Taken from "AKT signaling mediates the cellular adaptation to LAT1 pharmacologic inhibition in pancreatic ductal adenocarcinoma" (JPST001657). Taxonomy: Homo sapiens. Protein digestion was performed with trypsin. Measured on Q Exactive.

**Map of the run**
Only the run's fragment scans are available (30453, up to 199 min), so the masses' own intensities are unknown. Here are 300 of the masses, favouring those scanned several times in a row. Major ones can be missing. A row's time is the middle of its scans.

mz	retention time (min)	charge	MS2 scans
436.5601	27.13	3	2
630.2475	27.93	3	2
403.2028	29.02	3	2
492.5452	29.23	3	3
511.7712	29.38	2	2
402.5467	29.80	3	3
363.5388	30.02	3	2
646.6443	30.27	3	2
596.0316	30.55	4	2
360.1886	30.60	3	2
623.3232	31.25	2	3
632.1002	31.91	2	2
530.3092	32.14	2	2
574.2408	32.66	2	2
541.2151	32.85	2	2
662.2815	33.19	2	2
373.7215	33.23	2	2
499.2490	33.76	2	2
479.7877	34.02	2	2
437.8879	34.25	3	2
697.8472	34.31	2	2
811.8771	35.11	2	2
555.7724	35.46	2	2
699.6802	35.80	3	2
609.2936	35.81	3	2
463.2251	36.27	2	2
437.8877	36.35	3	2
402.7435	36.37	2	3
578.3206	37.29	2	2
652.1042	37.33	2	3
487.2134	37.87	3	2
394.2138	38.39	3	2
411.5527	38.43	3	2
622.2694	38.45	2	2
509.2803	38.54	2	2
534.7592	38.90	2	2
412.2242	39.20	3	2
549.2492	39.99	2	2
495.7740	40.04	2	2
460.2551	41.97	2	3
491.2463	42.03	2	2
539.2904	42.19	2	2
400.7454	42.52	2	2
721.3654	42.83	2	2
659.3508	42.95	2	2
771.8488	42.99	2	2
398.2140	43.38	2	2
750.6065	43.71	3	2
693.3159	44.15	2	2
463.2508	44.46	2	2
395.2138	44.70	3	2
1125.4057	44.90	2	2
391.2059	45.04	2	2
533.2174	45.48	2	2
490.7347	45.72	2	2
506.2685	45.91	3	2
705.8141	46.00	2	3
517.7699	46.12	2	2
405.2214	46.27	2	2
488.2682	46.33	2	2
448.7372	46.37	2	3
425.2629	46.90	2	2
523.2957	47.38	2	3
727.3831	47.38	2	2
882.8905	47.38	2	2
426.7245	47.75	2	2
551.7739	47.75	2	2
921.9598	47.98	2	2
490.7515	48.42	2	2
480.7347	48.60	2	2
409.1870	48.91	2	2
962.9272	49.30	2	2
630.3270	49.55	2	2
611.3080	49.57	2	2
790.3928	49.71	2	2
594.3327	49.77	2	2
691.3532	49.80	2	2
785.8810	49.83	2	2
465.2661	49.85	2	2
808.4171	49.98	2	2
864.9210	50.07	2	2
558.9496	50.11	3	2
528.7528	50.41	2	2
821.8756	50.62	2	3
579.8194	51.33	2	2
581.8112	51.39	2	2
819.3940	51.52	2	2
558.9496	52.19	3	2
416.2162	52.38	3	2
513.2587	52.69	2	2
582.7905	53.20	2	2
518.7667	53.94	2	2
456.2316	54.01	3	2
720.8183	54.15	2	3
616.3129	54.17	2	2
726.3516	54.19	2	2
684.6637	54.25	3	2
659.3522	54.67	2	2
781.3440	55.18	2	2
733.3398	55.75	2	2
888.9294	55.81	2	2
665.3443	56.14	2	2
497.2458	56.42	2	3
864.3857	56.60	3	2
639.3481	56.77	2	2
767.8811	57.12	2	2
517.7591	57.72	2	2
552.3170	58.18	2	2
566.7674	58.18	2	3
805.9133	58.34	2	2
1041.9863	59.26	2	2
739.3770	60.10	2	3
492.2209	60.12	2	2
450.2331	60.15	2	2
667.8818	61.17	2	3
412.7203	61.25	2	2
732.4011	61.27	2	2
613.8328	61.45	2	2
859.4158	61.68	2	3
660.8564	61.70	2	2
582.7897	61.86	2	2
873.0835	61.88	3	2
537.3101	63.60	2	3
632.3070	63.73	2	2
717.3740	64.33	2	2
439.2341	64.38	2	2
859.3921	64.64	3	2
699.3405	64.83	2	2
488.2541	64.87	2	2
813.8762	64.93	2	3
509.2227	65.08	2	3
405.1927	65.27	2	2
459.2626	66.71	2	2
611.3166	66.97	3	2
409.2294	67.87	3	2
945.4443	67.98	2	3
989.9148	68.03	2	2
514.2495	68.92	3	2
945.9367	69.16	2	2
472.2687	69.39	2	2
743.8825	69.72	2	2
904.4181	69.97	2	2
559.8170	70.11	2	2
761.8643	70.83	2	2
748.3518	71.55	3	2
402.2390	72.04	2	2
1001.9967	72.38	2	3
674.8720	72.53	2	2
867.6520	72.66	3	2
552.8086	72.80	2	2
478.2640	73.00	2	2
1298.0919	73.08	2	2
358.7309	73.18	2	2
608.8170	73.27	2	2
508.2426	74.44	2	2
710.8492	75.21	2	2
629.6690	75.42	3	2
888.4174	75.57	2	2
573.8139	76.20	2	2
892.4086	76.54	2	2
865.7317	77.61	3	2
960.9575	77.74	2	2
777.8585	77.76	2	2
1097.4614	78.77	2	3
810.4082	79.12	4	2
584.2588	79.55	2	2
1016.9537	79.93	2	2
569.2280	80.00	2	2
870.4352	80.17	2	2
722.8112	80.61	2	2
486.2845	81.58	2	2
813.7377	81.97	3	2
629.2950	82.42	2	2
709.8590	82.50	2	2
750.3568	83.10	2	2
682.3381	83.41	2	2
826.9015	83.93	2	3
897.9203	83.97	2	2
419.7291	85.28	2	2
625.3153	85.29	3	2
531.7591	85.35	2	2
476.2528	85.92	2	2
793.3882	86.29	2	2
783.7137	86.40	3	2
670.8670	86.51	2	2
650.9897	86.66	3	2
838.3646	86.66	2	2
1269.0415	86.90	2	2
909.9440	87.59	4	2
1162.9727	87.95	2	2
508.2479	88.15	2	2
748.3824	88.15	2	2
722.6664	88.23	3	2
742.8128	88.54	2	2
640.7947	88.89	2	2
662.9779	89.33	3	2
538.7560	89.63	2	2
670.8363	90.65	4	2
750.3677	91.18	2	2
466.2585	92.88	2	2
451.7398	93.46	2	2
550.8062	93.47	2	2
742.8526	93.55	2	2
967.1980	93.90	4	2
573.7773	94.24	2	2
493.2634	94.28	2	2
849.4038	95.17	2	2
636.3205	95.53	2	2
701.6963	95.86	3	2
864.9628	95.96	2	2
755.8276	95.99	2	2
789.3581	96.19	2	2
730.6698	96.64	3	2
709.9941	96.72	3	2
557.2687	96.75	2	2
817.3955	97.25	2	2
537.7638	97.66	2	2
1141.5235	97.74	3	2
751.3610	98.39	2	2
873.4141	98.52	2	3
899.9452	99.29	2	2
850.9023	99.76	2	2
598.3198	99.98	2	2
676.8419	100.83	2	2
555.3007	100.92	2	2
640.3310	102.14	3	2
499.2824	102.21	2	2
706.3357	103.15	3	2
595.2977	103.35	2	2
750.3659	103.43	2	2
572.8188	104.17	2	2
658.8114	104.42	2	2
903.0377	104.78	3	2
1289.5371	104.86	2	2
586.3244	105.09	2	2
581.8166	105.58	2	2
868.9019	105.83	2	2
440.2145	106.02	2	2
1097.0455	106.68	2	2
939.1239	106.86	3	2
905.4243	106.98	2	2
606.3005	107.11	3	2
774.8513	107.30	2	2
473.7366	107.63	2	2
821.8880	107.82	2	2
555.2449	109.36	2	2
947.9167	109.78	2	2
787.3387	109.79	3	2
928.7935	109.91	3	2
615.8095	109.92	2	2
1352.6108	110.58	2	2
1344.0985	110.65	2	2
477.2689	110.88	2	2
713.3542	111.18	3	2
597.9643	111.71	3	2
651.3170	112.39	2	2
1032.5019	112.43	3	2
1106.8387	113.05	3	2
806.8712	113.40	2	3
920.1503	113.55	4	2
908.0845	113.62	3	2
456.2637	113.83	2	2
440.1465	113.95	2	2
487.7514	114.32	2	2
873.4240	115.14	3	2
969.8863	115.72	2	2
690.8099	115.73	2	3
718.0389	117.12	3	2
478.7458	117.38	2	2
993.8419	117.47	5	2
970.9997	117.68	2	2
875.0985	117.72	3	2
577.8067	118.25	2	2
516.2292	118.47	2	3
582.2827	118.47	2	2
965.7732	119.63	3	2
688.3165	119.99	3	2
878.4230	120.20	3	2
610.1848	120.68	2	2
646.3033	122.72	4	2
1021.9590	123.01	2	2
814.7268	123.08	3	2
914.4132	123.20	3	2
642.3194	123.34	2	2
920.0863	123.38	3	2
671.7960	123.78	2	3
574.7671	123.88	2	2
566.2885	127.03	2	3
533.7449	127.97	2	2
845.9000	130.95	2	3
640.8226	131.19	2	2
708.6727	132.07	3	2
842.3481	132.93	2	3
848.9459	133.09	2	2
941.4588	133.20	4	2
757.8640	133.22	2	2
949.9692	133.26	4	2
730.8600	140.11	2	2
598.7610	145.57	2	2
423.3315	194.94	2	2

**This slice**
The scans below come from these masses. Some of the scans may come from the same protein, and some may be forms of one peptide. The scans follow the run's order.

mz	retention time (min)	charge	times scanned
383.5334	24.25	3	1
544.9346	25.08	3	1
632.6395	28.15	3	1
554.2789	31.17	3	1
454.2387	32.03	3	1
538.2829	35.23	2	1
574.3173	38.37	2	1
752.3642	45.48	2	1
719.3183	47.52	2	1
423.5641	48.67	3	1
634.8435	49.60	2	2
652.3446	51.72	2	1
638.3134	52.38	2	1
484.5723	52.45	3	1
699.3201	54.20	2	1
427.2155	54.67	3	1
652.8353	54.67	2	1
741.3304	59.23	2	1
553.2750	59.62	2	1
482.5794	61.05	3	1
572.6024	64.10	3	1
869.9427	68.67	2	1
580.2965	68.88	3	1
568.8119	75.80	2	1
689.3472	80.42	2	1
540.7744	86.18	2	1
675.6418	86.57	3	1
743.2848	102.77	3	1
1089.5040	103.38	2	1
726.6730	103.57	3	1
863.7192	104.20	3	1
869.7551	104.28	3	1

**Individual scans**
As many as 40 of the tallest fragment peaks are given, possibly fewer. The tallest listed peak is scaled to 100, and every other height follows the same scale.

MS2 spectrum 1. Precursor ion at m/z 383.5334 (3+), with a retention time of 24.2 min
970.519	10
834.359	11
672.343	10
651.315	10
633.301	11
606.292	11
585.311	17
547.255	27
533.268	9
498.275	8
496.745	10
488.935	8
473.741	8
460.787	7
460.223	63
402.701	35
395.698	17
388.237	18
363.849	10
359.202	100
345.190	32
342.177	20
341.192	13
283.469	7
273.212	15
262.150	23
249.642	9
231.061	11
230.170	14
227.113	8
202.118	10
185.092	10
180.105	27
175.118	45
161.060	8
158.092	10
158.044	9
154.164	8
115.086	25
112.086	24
Proposed sequence: [TMT6plex]-DDSSRPSR (0.99)
Source protein: Bcl-2-like protein 12 (BCL2L12, Q9HB09)
Fragment ions: 175.118 [y1], 262.150 [y2], 359.202 [y3], 180.105 [y3++], 345.190 [y6++], 402.701 [y7++], 460.223 [b2], 547.255 [b3], 395.698 [b5++], 158.092 [y1-NH3], 341.192 [y3-H2O], 342.177 [y3-NH3], 498.275 [y4-NH3], 249.642 [y4-NH3++], 585.311 [y5-NH3], 672.343 [y6-NH3], 185.092 [PS internal], 112.086 [immonium R-NH3], 230.170 [cleaved tag]

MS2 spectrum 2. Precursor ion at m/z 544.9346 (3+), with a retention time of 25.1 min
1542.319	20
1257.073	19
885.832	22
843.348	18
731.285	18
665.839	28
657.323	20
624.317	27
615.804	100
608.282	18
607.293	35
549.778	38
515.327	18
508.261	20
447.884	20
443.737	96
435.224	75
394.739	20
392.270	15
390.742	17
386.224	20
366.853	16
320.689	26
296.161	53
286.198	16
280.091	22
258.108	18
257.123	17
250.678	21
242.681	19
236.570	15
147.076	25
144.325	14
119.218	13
Proposed sequence: [TMT6plex]-RRDNDETNQQGA (0.90)
Source protein: Ubiquitin carboxyl-terminal hydrolase 39 (USP39, Q53GS9)
Fragment ions: 147.076 [y2], 386.224 [b4++], 443.737 [b5++], 508.261 [b6++], 615.804 [b8++], 257.123 [y3-H2O], 258.108 [y3-NH3], 320.689 [b3-NH3++], 435.224 [b5-NH3++], 549.778 [b7-H2O++], 607.293 [b8-NH3++]

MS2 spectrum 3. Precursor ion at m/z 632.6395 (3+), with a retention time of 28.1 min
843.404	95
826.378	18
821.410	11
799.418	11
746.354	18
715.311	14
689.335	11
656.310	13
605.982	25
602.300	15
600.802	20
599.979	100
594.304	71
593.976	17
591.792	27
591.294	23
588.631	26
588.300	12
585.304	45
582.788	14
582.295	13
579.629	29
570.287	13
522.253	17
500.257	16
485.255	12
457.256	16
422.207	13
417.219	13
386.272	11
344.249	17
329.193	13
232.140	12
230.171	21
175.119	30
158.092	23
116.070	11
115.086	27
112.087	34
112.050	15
Proposed sequence: [TMT6plex]-RTS[Phospho]NERPGSGQGQGR (0.55) or [TMT6plex]-RT[Phospho]SNERPGSGQGQGR (0.45)
Positional isomers that this scan does not fully resolve.
Source protein: Smad nuclear-interacting protein 1 (SNIP1, Q8TAD8)
Fragment ions, taking the likeliest candidate: 175.119 [y1], 232.140 [y2], 417.219 [y4], 602.300 [y6], 689.335 [y7], 746.354 [y8], 843.404 [y9], 422.207 [y9++], 500.257 [y10++], 386.272 [b1], 158.092 [y1-NH3], 826.378 [y9-NH3], 656.310 [y13-H3PO4++], 799.418 [b5-H3PO4], 599.979 [prec-H3PO4+++], 112.087 [immonium R-NH3], 230.171 [cleaved tag]

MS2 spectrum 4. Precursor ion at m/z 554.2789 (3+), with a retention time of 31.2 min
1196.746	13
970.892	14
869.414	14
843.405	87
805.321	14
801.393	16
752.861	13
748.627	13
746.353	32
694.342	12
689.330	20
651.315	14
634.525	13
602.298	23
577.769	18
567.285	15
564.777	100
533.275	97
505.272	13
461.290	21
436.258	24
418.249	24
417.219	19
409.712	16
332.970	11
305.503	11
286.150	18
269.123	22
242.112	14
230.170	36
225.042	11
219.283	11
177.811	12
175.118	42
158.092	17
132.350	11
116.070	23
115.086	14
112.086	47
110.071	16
Proposed sequence: [TMT6plex]-TSN[Deamidated]ERPGSGQGQGR (0.98)
Source protein: Smad nuclear-interacting protein 1 (SNIP1, Q8TAD8)
Fragment ions: 175.118 [y1], 417.219 [y4], 602.298 [y6], 689.330 [y7], 746.353 [y8], 843.405 [y9], 564.777 [y11++], 418.249 [b2], 533.275 [b3], 409.712 [b5++], 651.315 [b11++], 158.092 [y1-NH3], 801.393 [b5-NH3], 242.112 [PGS internal], 286.150 [ER internal], 112.086 [immonium R-NH3], 230.170 [cleaved tag]

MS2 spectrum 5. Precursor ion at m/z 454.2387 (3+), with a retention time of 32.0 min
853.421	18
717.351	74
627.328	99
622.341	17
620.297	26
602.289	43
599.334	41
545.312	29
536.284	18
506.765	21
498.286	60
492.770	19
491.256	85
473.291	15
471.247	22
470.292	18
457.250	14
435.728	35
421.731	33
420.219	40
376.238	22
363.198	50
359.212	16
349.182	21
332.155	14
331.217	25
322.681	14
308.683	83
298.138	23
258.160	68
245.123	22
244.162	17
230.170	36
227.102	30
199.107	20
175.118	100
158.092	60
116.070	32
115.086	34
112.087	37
Proposed sequence: [TMT6plex]-EREPEAASSR (0.99)
Source protein: Ubiquitin carboxyl-terminal hydrolase 39 (USP39, Q53GS9)
Fragment ions: 175.118 [y1], 349.182 [y3], 420.219 [y4], 491.256 [y5], 620.297 [y6], 717.351 [y7], 359.212 [b1], 258.160 [b2++], 322.681 [b3++], 435.728 [b5++], 471.247 [b6++], 506.765 [b7++], 158.092 [y1-NH3], 245.123 [y2-NH3], 332.155 [y3-NH3], 602.289 [y6-H2O], 498.286 [b2-NH3], 627.328 [b3-NH3], 853.421 [b5-NH3], 331.217 [a1], 199.107 [EP-CO internal], 227.102 [EP internal], 298.138 [PEA internal], 112.087 [immonium R-NH3], 230.170 [cleaved tag]

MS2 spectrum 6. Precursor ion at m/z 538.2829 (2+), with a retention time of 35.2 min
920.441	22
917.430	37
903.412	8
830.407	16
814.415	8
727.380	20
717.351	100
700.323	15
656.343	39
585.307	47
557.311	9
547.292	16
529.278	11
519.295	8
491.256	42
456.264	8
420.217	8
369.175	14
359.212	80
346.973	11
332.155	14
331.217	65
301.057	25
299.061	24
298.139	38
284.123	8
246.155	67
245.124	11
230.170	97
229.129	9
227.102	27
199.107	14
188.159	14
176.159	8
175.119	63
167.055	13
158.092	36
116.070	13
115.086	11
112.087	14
Against scan 5, the neutral mass is about 285.14 Da lighter. The peaks in common include that scan's b1, y1, y4, y5 and y7.
Proposed sequence: [TMT6plex]-EPEAASSR (0.99)
Source protein: Ubiquitin carboxyl-terminal hydrolase 39 (USP39, Q53GS9)
Fragment ions: 175.119 [y1], 420.217 [y4], 491.256 [y5], 717.351 [y7], 359.212 [b1], 456.264 [b2], 585.307 [b3], 656.343 [b4], 727.380 [b5], 814.415 [b6], 158.092 [y1-NH3], 245.124 [y2-NH3], 332.155 [y3-NH3], 700.323 [y7-NH3], 331.217 [a1], 557.311 [a3], 529.278 [prec-H2O++], 199.107 [PE-CO internal], 227.102 [PE internal], 298.139 [PEA internal], 369.175 [PEAA internal], 112.087 [immonium R-NH3], 230.170 [cleaved tag]

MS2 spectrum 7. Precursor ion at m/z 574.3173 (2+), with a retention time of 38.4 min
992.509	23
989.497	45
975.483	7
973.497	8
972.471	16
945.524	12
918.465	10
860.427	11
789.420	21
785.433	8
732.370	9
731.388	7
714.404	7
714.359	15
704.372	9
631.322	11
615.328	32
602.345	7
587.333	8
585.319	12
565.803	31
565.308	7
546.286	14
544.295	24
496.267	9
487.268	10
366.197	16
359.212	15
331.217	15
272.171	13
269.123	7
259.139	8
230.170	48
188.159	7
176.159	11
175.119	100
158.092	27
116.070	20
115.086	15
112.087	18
Proposed sequence: [TMT6plex]-EGQAVASTR (0.85)
Source protein: EVI5-like protein (EVI5L, Q96CN4)
Fragment ions: 175.119 [y1], 789.420 [y8], 359.212 [b1], 544.295 [b3], 615.328 [b4], 714.404 [b5], 785.433 [b6], 158.092 [y1-NH3], 259.139 [y2-NH3], 331.217 [a1], 587.333 [a4], 565.308 [prec-H2O++], 565.803 [prec-NH3++], 112.087 [immonium R-NH3], 230.170 [cleaved tag]

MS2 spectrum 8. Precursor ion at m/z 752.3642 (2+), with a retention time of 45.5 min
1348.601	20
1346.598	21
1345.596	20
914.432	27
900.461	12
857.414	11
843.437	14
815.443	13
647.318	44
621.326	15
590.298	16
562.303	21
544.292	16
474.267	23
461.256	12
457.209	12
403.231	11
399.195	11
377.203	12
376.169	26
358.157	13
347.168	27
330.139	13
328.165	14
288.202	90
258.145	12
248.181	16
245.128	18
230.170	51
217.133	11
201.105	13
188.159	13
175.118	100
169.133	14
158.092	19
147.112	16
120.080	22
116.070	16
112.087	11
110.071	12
Proposed sequence: [TMT6plex]-SGSEGPVGAGEGDR (0.99)
Source protein: Zinc finger and BTB domain-containing protein 4 (ZBTB4, Q9P1Z0)
Fragment ions: 175.118 [y1], 347.168 [y3], 857.414 [y9], 914.432 [y10], 461.256 [b3], 590.298 [b4], 647.318 [b5], 843.437 [b7], 900.461 [b8], 158.092 [y1-NH3], 330.139 [y3-NH3], 562.303 [a4], 815.443 [a7], 112.087 [immonium R-NH3], 230.170 [cleaved tag]

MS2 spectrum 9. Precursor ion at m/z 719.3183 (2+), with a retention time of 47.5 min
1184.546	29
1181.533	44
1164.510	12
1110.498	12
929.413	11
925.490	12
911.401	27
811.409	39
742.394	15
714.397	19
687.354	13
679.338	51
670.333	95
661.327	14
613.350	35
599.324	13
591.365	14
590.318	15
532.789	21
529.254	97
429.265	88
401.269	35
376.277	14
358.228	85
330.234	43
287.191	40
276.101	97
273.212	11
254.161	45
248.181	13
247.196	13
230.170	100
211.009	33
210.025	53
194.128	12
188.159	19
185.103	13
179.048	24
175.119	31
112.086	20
Proposed sequence: [TMT6plex]-GAAPSES[Phospho]PRPC[Carbamidomethyl] (0.90)
Source protein: Bcl-2-like protein 12 (BCL2L12, Q9HB09)
Fragment ions: 179.048 [y1], 276.101 [y2], 529.254 [y4], 287.191 [b1], 358.228 [b2], 429.265 [b3], 613.350 [b5], 742.394 [b6], 911.401 [y8-H3PO4], 811.409 [b7-H3PO4], 532.789 [b9-H3PO4++], 330.234 [a2], 401.269 [a3], 714.397 [a6], 670.333 [prec-H3PO4++], 254.161 [PR internal], 112.086 [immonium R-NH3], 230.170 [cleaved tag]

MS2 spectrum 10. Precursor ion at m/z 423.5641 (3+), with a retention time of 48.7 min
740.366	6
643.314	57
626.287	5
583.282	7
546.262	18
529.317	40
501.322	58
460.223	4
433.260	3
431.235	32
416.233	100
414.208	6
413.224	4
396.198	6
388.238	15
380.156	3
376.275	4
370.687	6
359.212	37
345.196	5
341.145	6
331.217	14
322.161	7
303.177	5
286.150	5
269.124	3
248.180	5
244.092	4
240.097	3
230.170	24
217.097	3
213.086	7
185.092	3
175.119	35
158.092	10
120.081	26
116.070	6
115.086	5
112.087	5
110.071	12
Proposed sequence: [TMT6plex]-EGIPPDQQR (0.99)
Source protein: Ubiquitin-ribosomal protein eL40 fusion protein (UBA52, P62987) (or a close relative)
Fragment ions: 175.119 [y1], 303.177 [y2], 431.235 [y3], 546.262 [y4], 643.314 [y5], 322.161 [y5++], 740.366 [y6], 370.687 [y6++], 359.212 [b1], 416.233 [b2], 529.317 [b3], 158.092 [y1-NH3], 286.150 [y2-NH3], 413.224 [y3-H2O], 414.208 [y3-NH3], 626.287 [y5-NH3], 331.217 [a1], 388.238 [a2], 501.322 [a3], 185.092 [PD-CO internal], 213.086 [PD internal], 244.092 [DQ internal], 341.145 [PDQ internal], 112.087 [immonium R-NH3], 230.170 [cleaved tag]

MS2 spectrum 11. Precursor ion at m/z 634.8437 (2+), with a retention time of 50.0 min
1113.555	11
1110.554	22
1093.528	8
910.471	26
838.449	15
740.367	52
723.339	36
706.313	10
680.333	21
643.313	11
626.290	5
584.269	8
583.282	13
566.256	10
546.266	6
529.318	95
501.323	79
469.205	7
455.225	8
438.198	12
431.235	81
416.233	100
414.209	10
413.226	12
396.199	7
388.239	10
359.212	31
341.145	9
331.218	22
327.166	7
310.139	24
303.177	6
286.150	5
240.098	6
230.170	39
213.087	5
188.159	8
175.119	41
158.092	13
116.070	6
The same neutral mass as scan 10, at another charge. Recurring here: scan 10's b2, b3, y1, y2, y3, y4, y5 and y6.
Proposed sequence: [TMT6plex]-EGIPPDQQR (0.99)
Source protein: Ubiquitin-ribosomal protein eL40 fusion protein (UBA52, P62987) (or a close relative)
Fragment ions: 175.119 [y1], 303.177 [y2], 431.235 [y3], 546.266 [y4], 643.313 [y5], 740.367 [y6], 910.471 [y8], 359.212 [b1], 416.233 [b2], 529.318 [b3], 838.449 [b6], 158.092 [y1-NH3], 286.150 [y2-NH3], 413.226 [y3-H2O], 414.209 [y3-NH3], 626.290 [y5-NH3], 723.339 [y6-NH3], 331.218 [a1], 388.239 [a2], 501.323 [a3], 213.087 [PD internal], 310.139 [PPD internal], 341.145 [PDQ internal], 438.198 [PPDQ internal], 469.205 [PDQQ internal], 566.256 [PPDQQ internal], 230.170 [cleaved tag]

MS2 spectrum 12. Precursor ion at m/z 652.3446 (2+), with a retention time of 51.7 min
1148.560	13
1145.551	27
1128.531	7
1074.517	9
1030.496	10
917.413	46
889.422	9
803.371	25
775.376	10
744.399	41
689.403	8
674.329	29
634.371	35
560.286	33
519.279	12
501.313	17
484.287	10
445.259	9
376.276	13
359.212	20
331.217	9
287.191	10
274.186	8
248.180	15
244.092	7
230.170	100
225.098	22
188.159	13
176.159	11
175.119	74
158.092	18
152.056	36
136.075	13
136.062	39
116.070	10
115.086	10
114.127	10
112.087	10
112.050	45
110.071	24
Proposed sequence: [TMT6plex]-GTGDNENLVR (0.99)
Source protein: PHD finger protein 14 (PHF14, O94880)
Fragment ions: 175.119 [y1], 274.186 [y2], 501.313 [y4], 744.399 [y6], 287.191 [b1], 445.259 [b3], 560.286 [b4], 674.329 [b5], 803.371 [b6], 917.413 [b7], 1030.496 [b8], 158.092 [y1-NH3], 484.287 [y4-NH3], 775.376 [a6], 889.422 [a7], 112.087 [immonium R-NH3], 230.170 [cleaved tag]

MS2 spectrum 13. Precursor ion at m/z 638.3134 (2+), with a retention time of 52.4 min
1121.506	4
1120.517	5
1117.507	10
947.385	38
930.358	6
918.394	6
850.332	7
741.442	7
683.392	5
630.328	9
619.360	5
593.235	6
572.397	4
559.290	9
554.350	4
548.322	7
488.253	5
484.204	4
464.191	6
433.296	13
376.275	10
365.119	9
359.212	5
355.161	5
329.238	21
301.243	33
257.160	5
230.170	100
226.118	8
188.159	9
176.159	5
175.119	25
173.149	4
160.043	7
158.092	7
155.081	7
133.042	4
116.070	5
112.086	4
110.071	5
Proposed sequence: [TMT6plex]-VPGAEEC[Carbamidomethyl]ER (0.99)
Source protein: Tumor necrosis factor receptor superfamily member 6B (TNFRSF6B, O95407)
Fragment ions: 175.119 [y1], 464.191 [y3], 593.235 [y4], 850.332 [y7], 947.385 [y8], 329.238 [b1], 554.350 [b4], 683.392 [b5], 158.092 [y1-NH3], 930.358 [y8-NH3], 301.243 [a1], 226.118 [PGA internal], 355.161 [PGAE internal], 484.204 [PGAEE internal], 112.086 [immonium R-NH3], 133.042 [immonium C(cam)], 230.170 [cleaved tag]

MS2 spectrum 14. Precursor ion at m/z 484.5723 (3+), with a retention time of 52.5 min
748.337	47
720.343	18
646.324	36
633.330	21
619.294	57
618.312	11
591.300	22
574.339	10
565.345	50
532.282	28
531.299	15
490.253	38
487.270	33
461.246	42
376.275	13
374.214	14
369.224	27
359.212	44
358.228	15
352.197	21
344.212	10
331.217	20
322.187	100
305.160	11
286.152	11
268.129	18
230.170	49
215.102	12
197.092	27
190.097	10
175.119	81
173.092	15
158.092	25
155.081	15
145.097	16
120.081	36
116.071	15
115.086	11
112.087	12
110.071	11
Proposed sequence: [TMT6plex]-EMEEATASAQR (0.99)
Source protein: Vacuolar protein sorting-associated protein 18 homolog (VPS18, Q9P253)
Fragment ions: 175.119 [y1], 374.214 [y3], 461.246 [y4], 532.282 [y5], 633.330 [y6], 359.212 [b1], 490.253 [b2], 619.294 [b3], 748.337 [b4], 158.092 [y1-NH3], 286.152 [y2-NH3], 331.217 [a1], 591.300 [a3], 720.343 [a4], 145.097 [AT-CO internal], 155.081 [AT-H2O internal], 173.092 [AT internal], 112.087 [immonium R-NH3], 230.170 [cleaved tag]

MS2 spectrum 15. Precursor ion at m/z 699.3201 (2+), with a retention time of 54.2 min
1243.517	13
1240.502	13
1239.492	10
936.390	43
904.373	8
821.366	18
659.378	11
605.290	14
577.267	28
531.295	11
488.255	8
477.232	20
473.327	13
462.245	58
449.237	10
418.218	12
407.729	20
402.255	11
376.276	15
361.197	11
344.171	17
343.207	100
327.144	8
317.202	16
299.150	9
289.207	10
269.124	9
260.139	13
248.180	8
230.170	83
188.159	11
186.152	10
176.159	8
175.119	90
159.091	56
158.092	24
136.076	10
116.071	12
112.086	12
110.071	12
Proposed sequence: [TMT6plex]-SC[Carbamidomethyl]QTDDTWR (0.99)
Source protein: Zinc finger MYM-type protein 2 (ZMYM2, Q9UBW7)
Fragment ions: 175.119 [y1], 361.197 [y2], 462.245 [y3], 577.267 [y4], 317.202 [b1], 477.232 [b2], 605.290 [b3], 821.366 [b5], 936.390 [b6], 158.092 [y1-NH3], 344.171 [y2-NH3], 904.373 [y7-NH3], 289.207 [a1], 449.237 [a2], 112.086 [immonium R-NH3], 159.091 [immonium W], 230.170 [cleaved tag]

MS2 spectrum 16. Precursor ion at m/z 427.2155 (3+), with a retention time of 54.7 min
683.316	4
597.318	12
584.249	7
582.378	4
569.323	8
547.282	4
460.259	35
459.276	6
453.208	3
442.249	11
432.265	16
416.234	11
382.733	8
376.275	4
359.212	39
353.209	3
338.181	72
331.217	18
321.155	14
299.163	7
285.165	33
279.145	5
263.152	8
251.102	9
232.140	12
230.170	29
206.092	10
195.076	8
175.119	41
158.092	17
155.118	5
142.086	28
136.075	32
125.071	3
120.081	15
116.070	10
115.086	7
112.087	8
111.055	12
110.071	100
Proposed sequence: [TMT6plex]-ETHVMDYR (0.95)
Source protein: Proteasome activator complex subunit 2 (PSME2, Q9UL46)
Fragment ions: 175.119 [y1], 338.181 [y2], 453.208 [y3], 584.249 [y4], 683.316 [y5], 359.212 [b1], 460.259 [b2], 597.318 [b3], 299.163 [b3++], 158.092 [y1-NH3], 321.155 [y2-NH3], 442.249 [b2-H2O], 331.217 [a1], 432.265 [a2], 569.323 [a3], 110.071 [immonium H], 112.087 [immonium R-NH3], 136.075 [immonium Y], 230.170 [cleaved tag]

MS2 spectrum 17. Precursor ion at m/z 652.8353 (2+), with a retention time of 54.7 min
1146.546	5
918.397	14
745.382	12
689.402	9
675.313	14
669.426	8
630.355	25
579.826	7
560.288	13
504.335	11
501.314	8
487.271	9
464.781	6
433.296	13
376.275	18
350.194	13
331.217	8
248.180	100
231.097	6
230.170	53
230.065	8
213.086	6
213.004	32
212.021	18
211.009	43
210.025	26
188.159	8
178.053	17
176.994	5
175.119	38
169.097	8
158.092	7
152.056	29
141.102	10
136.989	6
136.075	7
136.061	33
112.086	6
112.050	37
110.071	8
Relative to scan 12, the neutral mass is about 0.98 Da heavier. Shared peaks include that scan's b4, y1 and y4. Moved by the same mass: that scan's b5 to 675.313, b7 to 918.397, y6 to 745.382.
Proposed sequence: [TMT6plex]-GTGDN[Deamidated]ENLVR (0.98)
Source protein: PHD finger protein 14 (PHF14, O94880)
Fragment ions: 175.119 [y1], 501.314 [y4], 630.355 [y5], 745.382 [y6], 560.288 [b4], 675.313 [b5], 918.397 [b7], 158.092 [y1-NH3], 112.086 [immonium R-NH3], 230.170 [cleaved tag]

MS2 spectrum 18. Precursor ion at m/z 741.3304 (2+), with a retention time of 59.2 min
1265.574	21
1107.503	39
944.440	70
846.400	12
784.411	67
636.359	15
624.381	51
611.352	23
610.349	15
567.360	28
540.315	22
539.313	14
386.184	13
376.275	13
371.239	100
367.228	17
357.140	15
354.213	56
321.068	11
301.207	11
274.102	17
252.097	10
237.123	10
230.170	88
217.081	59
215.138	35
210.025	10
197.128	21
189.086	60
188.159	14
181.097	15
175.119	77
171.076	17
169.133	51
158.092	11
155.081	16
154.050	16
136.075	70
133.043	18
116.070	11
Proposed sequence: not identified

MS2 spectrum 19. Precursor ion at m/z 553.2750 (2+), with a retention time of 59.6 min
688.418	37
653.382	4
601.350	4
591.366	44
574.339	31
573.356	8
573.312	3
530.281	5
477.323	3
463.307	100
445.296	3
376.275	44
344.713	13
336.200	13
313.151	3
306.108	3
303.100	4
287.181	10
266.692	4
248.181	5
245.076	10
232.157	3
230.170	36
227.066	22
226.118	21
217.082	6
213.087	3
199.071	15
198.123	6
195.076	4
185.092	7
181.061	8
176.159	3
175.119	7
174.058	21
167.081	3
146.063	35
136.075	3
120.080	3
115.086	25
Proposed sequence: [Acetyl]-MEDPQSK[TMT6plex] (0.99)
Source protein: 3'-5' exoribonuclease 1 (ERI1, Q8IV48)
Fragment ions: 376.275 [y1], 463.307 [y2], 591.366 [y3], 688.418 [y4], 344.713 [y4++], 174.058 [b1], 303.100 [b2], 445.296 [y2-H2O], 573.356 [y3-H2O], 574.339 [y3-NH3], 336.200 [y4-NH3++], 146.063 [a1], 185.092 [DP-CO internal], 198.123 [PQ-CO internal], 213.087 [DP internal], 217.082 [ED-CO internal], 226.118 [PQ internal], 227.066 [ED-H2O internal], 245.076 [ED internal], 313.151 [PQS internal], 230.170 [cleaved tag]

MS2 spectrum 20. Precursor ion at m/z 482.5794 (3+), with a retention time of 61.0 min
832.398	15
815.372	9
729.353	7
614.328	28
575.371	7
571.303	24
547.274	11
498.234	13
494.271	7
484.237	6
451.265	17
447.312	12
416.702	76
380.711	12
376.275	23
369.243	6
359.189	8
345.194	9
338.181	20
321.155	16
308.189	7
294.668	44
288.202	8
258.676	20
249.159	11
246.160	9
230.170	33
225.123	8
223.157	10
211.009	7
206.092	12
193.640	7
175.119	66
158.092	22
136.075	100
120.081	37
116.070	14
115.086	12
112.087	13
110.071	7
Proposed sequence: [TMT6plex]-RSDEDYLYR (0.99)
Source protein: NADPH--cytochrome P450 reductase (POR, P16435)
Fragment ions: 175.119 [y1], 338.181 [y2], 451.265 [y3], 614.328 [y4], 729.353 [y5], 193.640 [b1++], 294.668 [b3++], 359.189 [b4++], 832.398 [b5], 416.702 [b5++], 498.234 [b6++], 158.092 [y1-NH3], 321.155 [y2-NH3], 571.303 [b3-NH3], 815.372 [b5-NH3], 112.087 [immonium R-NH3], 136.075 [immonium Y], 230.170 [cleaved tag]

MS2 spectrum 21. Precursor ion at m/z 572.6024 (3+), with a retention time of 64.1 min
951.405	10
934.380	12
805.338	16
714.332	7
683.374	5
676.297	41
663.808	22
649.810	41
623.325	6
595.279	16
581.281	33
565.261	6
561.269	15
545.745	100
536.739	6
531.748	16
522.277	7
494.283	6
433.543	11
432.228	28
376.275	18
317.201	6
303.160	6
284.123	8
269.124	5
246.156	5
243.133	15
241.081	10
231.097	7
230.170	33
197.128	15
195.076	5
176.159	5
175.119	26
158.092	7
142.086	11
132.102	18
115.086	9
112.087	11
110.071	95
Proposed sequence: [TMT6plex]-SDEDEERVHEEL (0.99)
Source protein: Peptidyl-prolyl cis-trans isomerase FKBP10 (FKBP10, Q96AY3)
Fragment ions: 132.102 [y1], 317.201 [b1], 432.228 [b2], 561.269 [b3], 676.297 [b4], 805.338 [b5], 934.380 [b6], 545.745 [b7++], 595.279 [b8++], 663.808 [b9++], 243.133 [y2-H2O], 536.739 [b7-H2O++], 522.277 [ERVH internal], 110.071 [immonium H], 112.087 [immonium R-NH3], 230.170 [cleaved tag]

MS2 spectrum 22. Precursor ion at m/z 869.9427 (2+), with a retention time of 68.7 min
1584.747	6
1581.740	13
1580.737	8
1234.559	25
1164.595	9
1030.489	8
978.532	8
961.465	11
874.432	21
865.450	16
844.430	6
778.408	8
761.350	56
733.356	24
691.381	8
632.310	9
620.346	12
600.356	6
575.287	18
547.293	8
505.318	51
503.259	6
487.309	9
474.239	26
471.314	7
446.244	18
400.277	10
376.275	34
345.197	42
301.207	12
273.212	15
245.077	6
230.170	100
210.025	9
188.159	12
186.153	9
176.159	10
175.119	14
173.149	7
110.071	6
Proposed sequence: [TMT6plex]-DETGELSSADEK[TMT6plex] (0.99)
Source protein: Regulator of nonsense transcripts 1 (UPF1, Q92900)
Fragment ions: 376.275 [y1], 505.318 [y2], 620.346 [y3], 691.381 [y4], 778.408 [y5], 865.450 [y6], 978.532 [y7], 1164.595 [y9], 345.197 [b1], 474.239 [b2], 575.287 [b3], 632.310 [b4], 761.350 [b5], 874.432 [b6], 961.465 [b7], 1234.559 [b10], 487.309 [y2-H2O], 1030.489 [b8-H2O], 446.244 [a2], 547.293 [a3], 733.356 [a5], 245.077 [DE internal], 230.170 [cleaved tag]

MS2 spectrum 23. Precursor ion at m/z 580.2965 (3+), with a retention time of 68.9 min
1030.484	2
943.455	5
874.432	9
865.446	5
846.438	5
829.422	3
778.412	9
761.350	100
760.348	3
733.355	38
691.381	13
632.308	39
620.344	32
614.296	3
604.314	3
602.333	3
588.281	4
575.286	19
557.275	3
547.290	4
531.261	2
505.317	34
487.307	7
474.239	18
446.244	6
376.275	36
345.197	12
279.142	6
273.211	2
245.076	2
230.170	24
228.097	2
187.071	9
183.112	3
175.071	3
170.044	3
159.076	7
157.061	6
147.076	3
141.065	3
Same neutral mass as scan 22, at another charge and at about the same time. Recurring here: scan 22's b5, b6, y1, y2, y3, y4, y5 and y6.
Proposed sequence: [TMT6plex]-DETGELSSADEK[TMT6plex] (0.99)
Source protein: Regulator of nonsense transcripts 1 (UPF1, Q92900)
Fragment ions: 376.275 [y1], 505.317 [y2], 620.344 [y3], 691.381 [y4], 778.412 [y5], 865.446 [y6], 345.197 [b1], 474.239 [b2], 575.286 [b3], 632.308 [b4], 761.350 [b5], 874.432 [b6], 487.307 [y2-H2O], 602.333 [y3-H2O], 557.275 [b3-H2O], 614.296 [b4-H2O], 943.455 [b7-H2O], 1030.484 [b8-H2O], 446.244 [a2], 547.290 [a3], 604.314 [a4], 733.355 [a5], 846.438 [a6], 141.065 [TG-H2O internal], 147.076 [SS-CO internal], 157.061 [SS-H2O internal], 159.076 [TG internal], 175.071 [SS internal], 187.071 [GE internal], 245.076 [DE internal], 230.170 [cleaved tag]

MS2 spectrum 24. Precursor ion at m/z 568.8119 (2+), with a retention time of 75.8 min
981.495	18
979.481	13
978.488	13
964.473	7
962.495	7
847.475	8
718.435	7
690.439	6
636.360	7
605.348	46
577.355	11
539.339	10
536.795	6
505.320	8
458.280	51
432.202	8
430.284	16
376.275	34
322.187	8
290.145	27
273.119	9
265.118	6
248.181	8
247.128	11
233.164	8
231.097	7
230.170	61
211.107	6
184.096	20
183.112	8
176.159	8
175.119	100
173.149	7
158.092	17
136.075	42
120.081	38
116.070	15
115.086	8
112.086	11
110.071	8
Proposed sequence: [TMT6plex]-EVLFEDR (0.55)
Source protein: Lysine-specific demethylase 9 (RSBN1, Q5VWQ0), if the peptide is right
Fragment ions: 175.119 [y1], 290.145 [y2], 458.280 [b2], 718.435 [b4], 847.475 [b5], 962.495 [b6], 158.092 [y1-NH3], 273.119 [y2-NH3], 430.284 [a2], 690.439 [a4], 112.086 [immonium R-NH3], 120.081 [immonium F], 230.170 [cleaved tag]

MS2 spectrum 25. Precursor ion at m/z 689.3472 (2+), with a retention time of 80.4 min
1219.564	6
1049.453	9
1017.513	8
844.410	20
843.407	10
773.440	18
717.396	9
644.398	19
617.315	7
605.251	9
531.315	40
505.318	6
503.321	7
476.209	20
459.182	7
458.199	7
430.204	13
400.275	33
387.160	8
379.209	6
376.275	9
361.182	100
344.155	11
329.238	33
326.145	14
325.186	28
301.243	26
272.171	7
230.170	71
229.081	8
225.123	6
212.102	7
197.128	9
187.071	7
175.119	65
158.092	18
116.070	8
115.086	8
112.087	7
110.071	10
Proposed sequence: [TMT6plex]-VAMLEEN[Deamidated]GER (0.99)
Source protein: NudC domain-containing protein 3 (NUDCD3, Q8IVD9)
Fragment ions: 175.119 [y1], 361.182 [y3], 476.209 [y4], 605.251 [y5], 1049.453 [y9], 329.238 [b1], 400.275 [b2], 531.315 [b3], 644.398 [b4], 773.440 [b5], 1017.513 [b7], 158.092 [y1-NH3], 344.155 [y3-NH3], 458.199 [y4-H2O], 459.182 [y4-NH3], 301.243 [a1], 503.321 [a3], 187.071 [GE internal], 112.087 [immonium R-NH3], 230.170 [cleaved tag]

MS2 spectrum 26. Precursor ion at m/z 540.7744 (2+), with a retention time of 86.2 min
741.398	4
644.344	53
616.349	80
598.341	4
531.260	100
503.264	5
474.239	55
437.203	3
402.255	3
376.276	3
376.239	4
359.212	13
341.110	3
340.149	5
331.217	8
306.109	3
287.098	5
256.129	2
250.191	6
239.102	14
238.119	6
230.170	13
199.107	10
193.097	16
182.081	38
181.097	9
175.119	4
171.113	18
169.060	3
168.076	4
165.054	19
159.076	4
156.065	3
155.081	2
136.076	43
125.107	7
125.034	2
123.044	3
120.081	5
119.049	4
Proposed sequence: [TMT6plex]-EDGLPTGY (0.99)
Source protein: Peptidyl-prolyl cis-trans isomerase FKBP10 (FKBP10, Q96AY3)
Fragment ions: 182.081 [y1], 239.102 [y2], 340.149 [y3], 437.203 [y4], 359.212 [b1], 474.239 [b2], 531.260 [b3], 644.344 [b4], 741.398 [b5], 331.217 [a1], 503.264 [a3], 616.349 [a4], 159.076 [TG internal], 171.113 [GL internal], 181.097 [PT-H2O internal], 199.107 [PT internal], 238.119 [PTG-H2O internal], 256.129 [PTG internal], 136.076 [immonium Y], 230.170 [cleaved tag]

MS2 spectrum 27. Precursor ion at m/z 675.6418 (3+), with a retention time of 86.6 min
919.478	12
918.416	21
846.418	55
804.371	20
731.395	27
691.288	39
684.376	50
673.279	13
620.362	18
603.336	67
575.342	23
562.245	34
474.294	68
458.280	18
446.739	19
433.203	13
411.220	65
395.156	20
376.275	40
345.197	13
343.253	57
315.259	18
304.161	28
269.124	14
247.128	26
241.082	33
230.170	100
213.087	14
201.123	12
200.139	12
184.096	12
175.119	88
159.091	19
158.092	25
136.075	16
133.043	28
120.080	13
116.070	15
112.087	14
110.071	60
Proposed sequence: [TMT6plex]-LMEQDTC[Carbamidomethyl]NLEEEER (0.99)
Source protein: Structural maintenance of chromosomes protein 5 (SMC5, Q8IY18)
Fragment ions: 175.119 [y1], 304.161 [y2], 433.203 [y3], 562.245 [y4], 691.288 [y5], 804.371 [y6], 918.416 [y7], 343.253 [b1], 474.294 [b2], 603.336 [b3], 731.395 [b4], 846.418 [b5], 158.092 [y1-NH3], 673.279 [y5-H2O], 315.259 [a1], 575.342 [a3], 112.087 [immonium R-NH3], 133.043 [immonium C(cam)], 230.170 [cleaved tag]

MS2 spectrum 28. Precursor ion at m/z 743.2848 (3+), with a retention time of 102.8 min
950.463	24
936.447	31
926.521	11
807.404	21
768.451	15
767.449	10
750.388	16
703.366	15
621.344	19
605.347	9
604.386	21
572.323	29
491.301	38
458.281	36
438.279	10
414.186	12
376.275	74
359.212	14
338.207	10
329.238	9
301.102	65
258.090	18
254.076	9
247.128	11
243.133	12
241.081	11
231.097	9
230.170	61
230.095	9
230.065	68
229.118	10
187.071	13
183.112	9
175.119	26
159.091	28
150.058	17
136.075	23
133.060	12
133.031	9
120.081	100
Proposed sequence: [TMT6plex]-VENMSS[Phospho]NQDGNDSDEFM (0.40) or [TMT6plex]-VENMS[Phospho]SNQDGNDSDEFM (0.30) or [TMT6plex]-VENMSSNQDGNDS[Phospho]DEFM (0.20)
Positional isomers that this scan does not fully resolve.
Source protein: Coiled-coil domain-containing protein 25 (CCDC25, Q86WR0)
Fragment ions, taking the likeliest candidate: 150.058 [y1], 329.238 [b1], 458.281 [b2], 572.323 [b3], 703.366 [b4], 120.081 [immonium F], 230.170 [cleaved tag]

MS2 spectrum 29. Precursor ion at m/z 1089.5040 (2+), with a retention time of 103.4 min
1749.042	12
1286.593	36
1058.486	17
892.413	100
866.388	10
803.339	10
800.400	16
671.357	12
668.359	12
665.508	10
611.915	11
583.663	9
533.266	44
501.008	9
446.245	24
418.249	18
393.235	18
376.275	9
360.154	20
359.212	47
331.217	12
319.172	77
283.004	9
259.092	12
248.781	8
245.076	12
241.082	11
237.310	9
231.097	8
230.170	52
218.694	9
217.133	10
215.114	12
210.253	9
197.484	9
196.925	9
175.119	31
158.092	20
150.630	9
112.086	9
Proposed sequence: [TMT6plex]-ESPQEEEIDPFDVDSGR (0.99)
Source protein: 18S rRNA aminocarboxypropyltransferase (TSR3, Q9UJK0)
Fragment ions: 175.119 [y1], 319.172 [y3], 533.266 [y5], 892.413 [y8], 359.212 [b1], 446.245 [b2], 671.357 [b4], 800.400 [b5], 1058.486 [b7], 1286.593 [b9], 158.092 [y1-NH3], 215.114 [y2-NH3], 331.217 [a1], 418.249 [a2], 231.097 [EE-CO internal], 241.082 [EE-H2O internal], 259.092 [EE internal], 360.154 [DPF internal], 112.086 [immonium R-NH3], 230.170 [cleaved tag]

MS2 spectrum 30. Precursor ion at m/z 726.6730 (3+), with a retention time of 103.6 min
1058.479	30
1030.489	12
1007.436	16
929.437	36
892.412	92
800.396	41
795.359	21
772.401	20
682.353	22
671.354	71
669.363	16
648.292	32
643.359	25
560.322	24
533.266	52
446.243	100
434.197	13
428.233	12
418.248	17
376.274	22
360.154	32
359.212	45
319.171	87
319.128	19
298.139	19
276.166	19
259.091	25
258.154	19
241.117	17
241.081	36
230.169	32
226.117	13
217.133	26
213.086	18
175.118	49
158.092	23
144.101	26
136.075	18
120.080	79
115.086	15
Same neutral mass as scan 29, at another charge and at about the same time. Recurring here: that scan's b2, b4, b5, b7, y1, y3, y5 and y8.
Proposed sequence: [TMT6plex]-ESPQEEEIDPFDVDSGR (0.99)
Source protein: 18S rRNA aminocarboxypropyltransferase (TSR3, Q9UJK0)
Fragment ions: 175.118 [y1], 319.171 [y3], 434.197 [y4], 533.266 [y5], 648.292 [y6], 795.359 [y7], 892.412 [y8], 1007.436 [y9], 359.212 [b1], 446.243 [b2], 671.354 [b4], 800.396 [b5], 929.437 [b6], 1058.479 [b7], 158.092 [y1-NH3], 428.233 [b2-H2O], 418.248 [a2], 643.359 [a4], 772.401 [a5], 1030.489 [a7], 213.086 [DP internal], 226.117 [PQ internal], 241.081 [EE-H2O internal], 259.091 [EE internal], 360.154 [DPF internal], 120.080 [immonium F], 230.169 [cleaved tag]

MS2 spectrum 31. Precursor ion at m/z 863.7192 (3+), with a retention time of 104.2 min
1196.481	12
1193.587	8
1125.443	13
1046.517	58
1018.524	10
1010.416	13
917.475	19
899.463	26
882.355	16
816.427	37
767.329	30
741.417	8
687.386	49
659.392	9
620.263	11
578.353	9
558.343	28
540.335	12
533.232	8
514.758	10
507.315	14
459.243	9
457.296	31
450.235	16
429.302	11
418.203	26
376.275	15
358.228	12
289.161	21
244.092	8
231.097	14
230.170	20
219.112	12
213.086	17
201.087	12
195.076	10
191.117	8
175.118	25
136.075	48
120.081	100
Proposed sequence: [TMT6plex]-AGVTEETEFAEADQDFSDENR (0.99)
Source protein: Probable phospholipid-transporting ATPase IIB (ATP9B, O43861)
Fragment ions: 175.118 [y1], 289.161 [y2], 418.203 [y3], 533.232 [y4], 620.263 [y5], 767.329 [y6], 882.355 [y7], 1010.416 [y8], 1125.443 [y9], 1196.481 [y10], 358.228 [b2], 457.296 [b3], 558.343 [b4], 687.386 [b5], 816.427 [b6], 917.475 [b7], 1046.517 [b8], 1193.587 [b9], 540.335 [b4-H2O], 899.463 [b7-H2O], 429.302 [a3], 659.392 [a5], 1018.524 [a8], 191.117 [FA-CO internal], 201.087 [AE internal], 213.086 [TE-H2O internal], 219.112 [FA internal], 231.097 [TE internal], 244.092 [DQ internal], 120.081 [immonium F], 230.170 [cleaved tag]

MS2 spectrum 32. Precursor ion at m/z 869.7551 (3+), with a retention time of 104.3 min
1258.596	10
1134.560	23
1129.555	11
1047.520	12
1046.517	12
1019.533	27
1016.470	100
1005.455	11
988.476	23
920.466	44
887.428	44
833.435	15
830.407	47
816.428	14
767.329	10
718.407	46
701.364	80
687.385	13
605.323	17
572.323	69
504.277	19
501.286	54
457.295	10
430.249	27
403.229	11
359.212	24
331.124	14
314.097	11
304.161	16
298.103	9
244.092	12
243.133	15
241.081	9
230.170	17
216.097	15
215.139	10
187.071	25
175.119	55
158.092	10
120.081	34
Proposed sequence: [TMT6plex]-EAAAEEGELESQDVSDLTTVER (0.99)
Source protein: Transcription initiation factor TFIID subunit 11 (TAF11, Q15544)
Fragment ions: 175.119 [y1], 304.161 [y2], 403.229 [y3], 504.277 [y4], 605.323 [y5], 718.407 [y6], 833.435 [y7], 920.466 [y8], 1019.533 [y9], 1134.560 [y10], 359.212 [b1], 430.249 [b2], 501.286 [b3], 572.323 [b4], 701.364 [b5], 830.407 [b6], 887.428 [b7], 1016.470 [b8], 1129.555 [b9], 1258.596 [b10], 158.092 [y1-NH3], 988.476 [a8], 187.071 [EG internal], 215.139 [LT internal], 216.097 [SQ internal], 243.133 [EL internal], 244.092 [QD internal], 331.124 [SQD internal], 230.170 [cleaved tag]

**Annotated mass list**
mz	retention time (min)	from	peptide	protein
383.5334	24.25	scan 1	[TMT6plex]-DDSSRPSR	BCL2L12
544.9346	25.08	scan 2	[TMT6plex]-RRDNDETNQQGA	USP39
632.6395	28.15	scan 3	[TMT6plex]-RTS[Phospho]NERPGSGQGQGR (site uncertain)	SNIP1
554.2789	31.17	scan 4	[TMT6plex]-TSN[Deamidated]ERPGSGQGQGR	SNIP1
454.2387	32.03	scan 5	[TMT6plex]-EREPEAASSR	USP39
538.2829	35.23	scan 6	[TMT6plex]-EPEAASSR	USP39
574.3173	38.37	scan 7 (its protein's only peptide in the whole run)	[TMT6plex]-EGQAVASTR	EVI5L (rests on one peptide)
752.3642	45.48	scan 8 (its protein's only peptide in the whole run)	[TMT6plex]-SGSEGPVGAGEGDR	ZBTB4 (rests on one peptide)
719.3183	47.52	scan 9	[TMT6plex]-GAAPSES[Phospho]PRPC[Carbamidomethyl]	BCL2L12
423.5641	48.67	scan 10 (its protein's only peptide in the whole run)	[TMT6plex]-EGIPPDQQR	UBA52 (or a close relative) (rests on one peptide)
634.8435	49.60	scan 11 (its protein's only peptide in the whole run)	[TMT6plex]-EGIPPDQQR	UBA52 (or a close relative) (rests on one peptide)
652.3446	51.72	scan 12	[TMT6plex]-GTGDNENLVR	PHF14
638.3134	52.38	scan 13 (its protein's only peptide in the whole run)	[TMT6plex]-VPGAEEC[Carbamidomethyl]ER	TNFRSF6B (rests on one peptide)
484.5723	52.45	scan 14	[TMT6plex]-EMEEATASAQR	VPS18
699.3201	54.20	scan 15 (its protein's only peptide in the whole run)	[TMT6plex]-SC[Carbamidomethyl]QTDDTWR	ZMYM2 (rests on one peptide)
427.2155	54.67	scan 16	[TMT6plex]-ETHVMDYR	PSME2
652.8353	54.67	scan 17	[TMT6plex]-GTGDN[Deamidated]ENLVR	PHF14
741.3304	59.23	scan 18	unknown	-
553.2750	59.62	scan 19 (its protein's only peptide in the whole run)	[Acetyl]-MEDPQSK[TMT6plex]	ERI1 (rests on one peptide)
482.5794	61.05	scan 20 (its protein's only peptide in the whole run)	[TMT6plex]-RSDEDYLYR	POR (rests on one peptide)
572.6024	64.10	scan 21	[TMT6plex]-SDEDEERVHEEL	FKBP10
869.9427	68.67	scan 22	[TMT6plex]-DETGELSSADEK[TMT6plex]	UPF1
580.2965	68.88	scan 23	[TMT6plex]-DETGELSSADEK[TMT6plex]	UPF1
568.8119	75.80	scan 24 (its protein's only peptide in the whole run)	[TMT6plex]-EVLFEDR (uncertain)	RSBN1, if the peptide is right (rests on one peptide)
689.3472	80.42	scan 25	[TMT6plex]-VAMLEEN[Deamidated]GER	NUDCD3
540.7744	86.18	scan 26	[TMT6plex]-EDGLPTGY	FKBP10
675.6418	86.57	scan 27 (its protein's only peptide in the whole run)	[TMT6plex]-LMEQDTC[Carbamidomethyl]NLEEEER	SMC5 (rests on one peptide)
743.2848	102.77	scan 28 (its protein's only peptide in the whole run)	[TMT6plex]-VENMSS[Phospho]NQDGNDSDEFM (site uncertain)	CCDC25 (rests on one peptide)
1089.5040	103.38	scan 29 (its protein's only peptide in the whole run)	[TMT6plex]-ESPQEEEIDPFDVDSGR	TSR3 (rests on one peptide)
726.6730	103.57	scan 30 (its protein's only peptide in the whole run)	[TMT6plex]-ESPQEEEIDPFDVDSGR	TSR3 (rests on one peptide)
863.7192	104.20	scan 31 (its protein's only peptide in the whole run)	[TMT6plex]-AGVTEETEFAEADQDFSDENR	ATP9B (rests on one peptide)
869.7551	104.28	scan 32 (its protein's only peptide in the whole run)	[TMT6plex]-EAAAEEGELESQDVSDLTTVER	TAF11 (rests on one peptide)

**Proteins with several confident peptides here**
- Scans 1 and 9: 2 peptides of Bcl-2-like protein 12 (BCL2L12, Q9HB09). These scans cover residues 61-71 and 173-180 of its 250 residues.
- Scans 2, 5 and 6: 3 peptides of Ubiquitin carboxyl-terminal hydrolase 39 (USP39, Q53GS9). These scans cover residues 35-44 and 554-565 of its 565 residues.
- Scans 3 and 4: 2 peptides of Smad nuclear-interacting protein 1 (SNIP1, Q8TAD8). These scans cover residues 151-165 of its 396 residues.
- Scans 21 and 26: 2 peptides of Peptidyl-prolyl cis-trans isomerase FKBP10 (FKBP10, Q96AY3). These scans cover residues 486-493 and 571-582 of its 582 residues.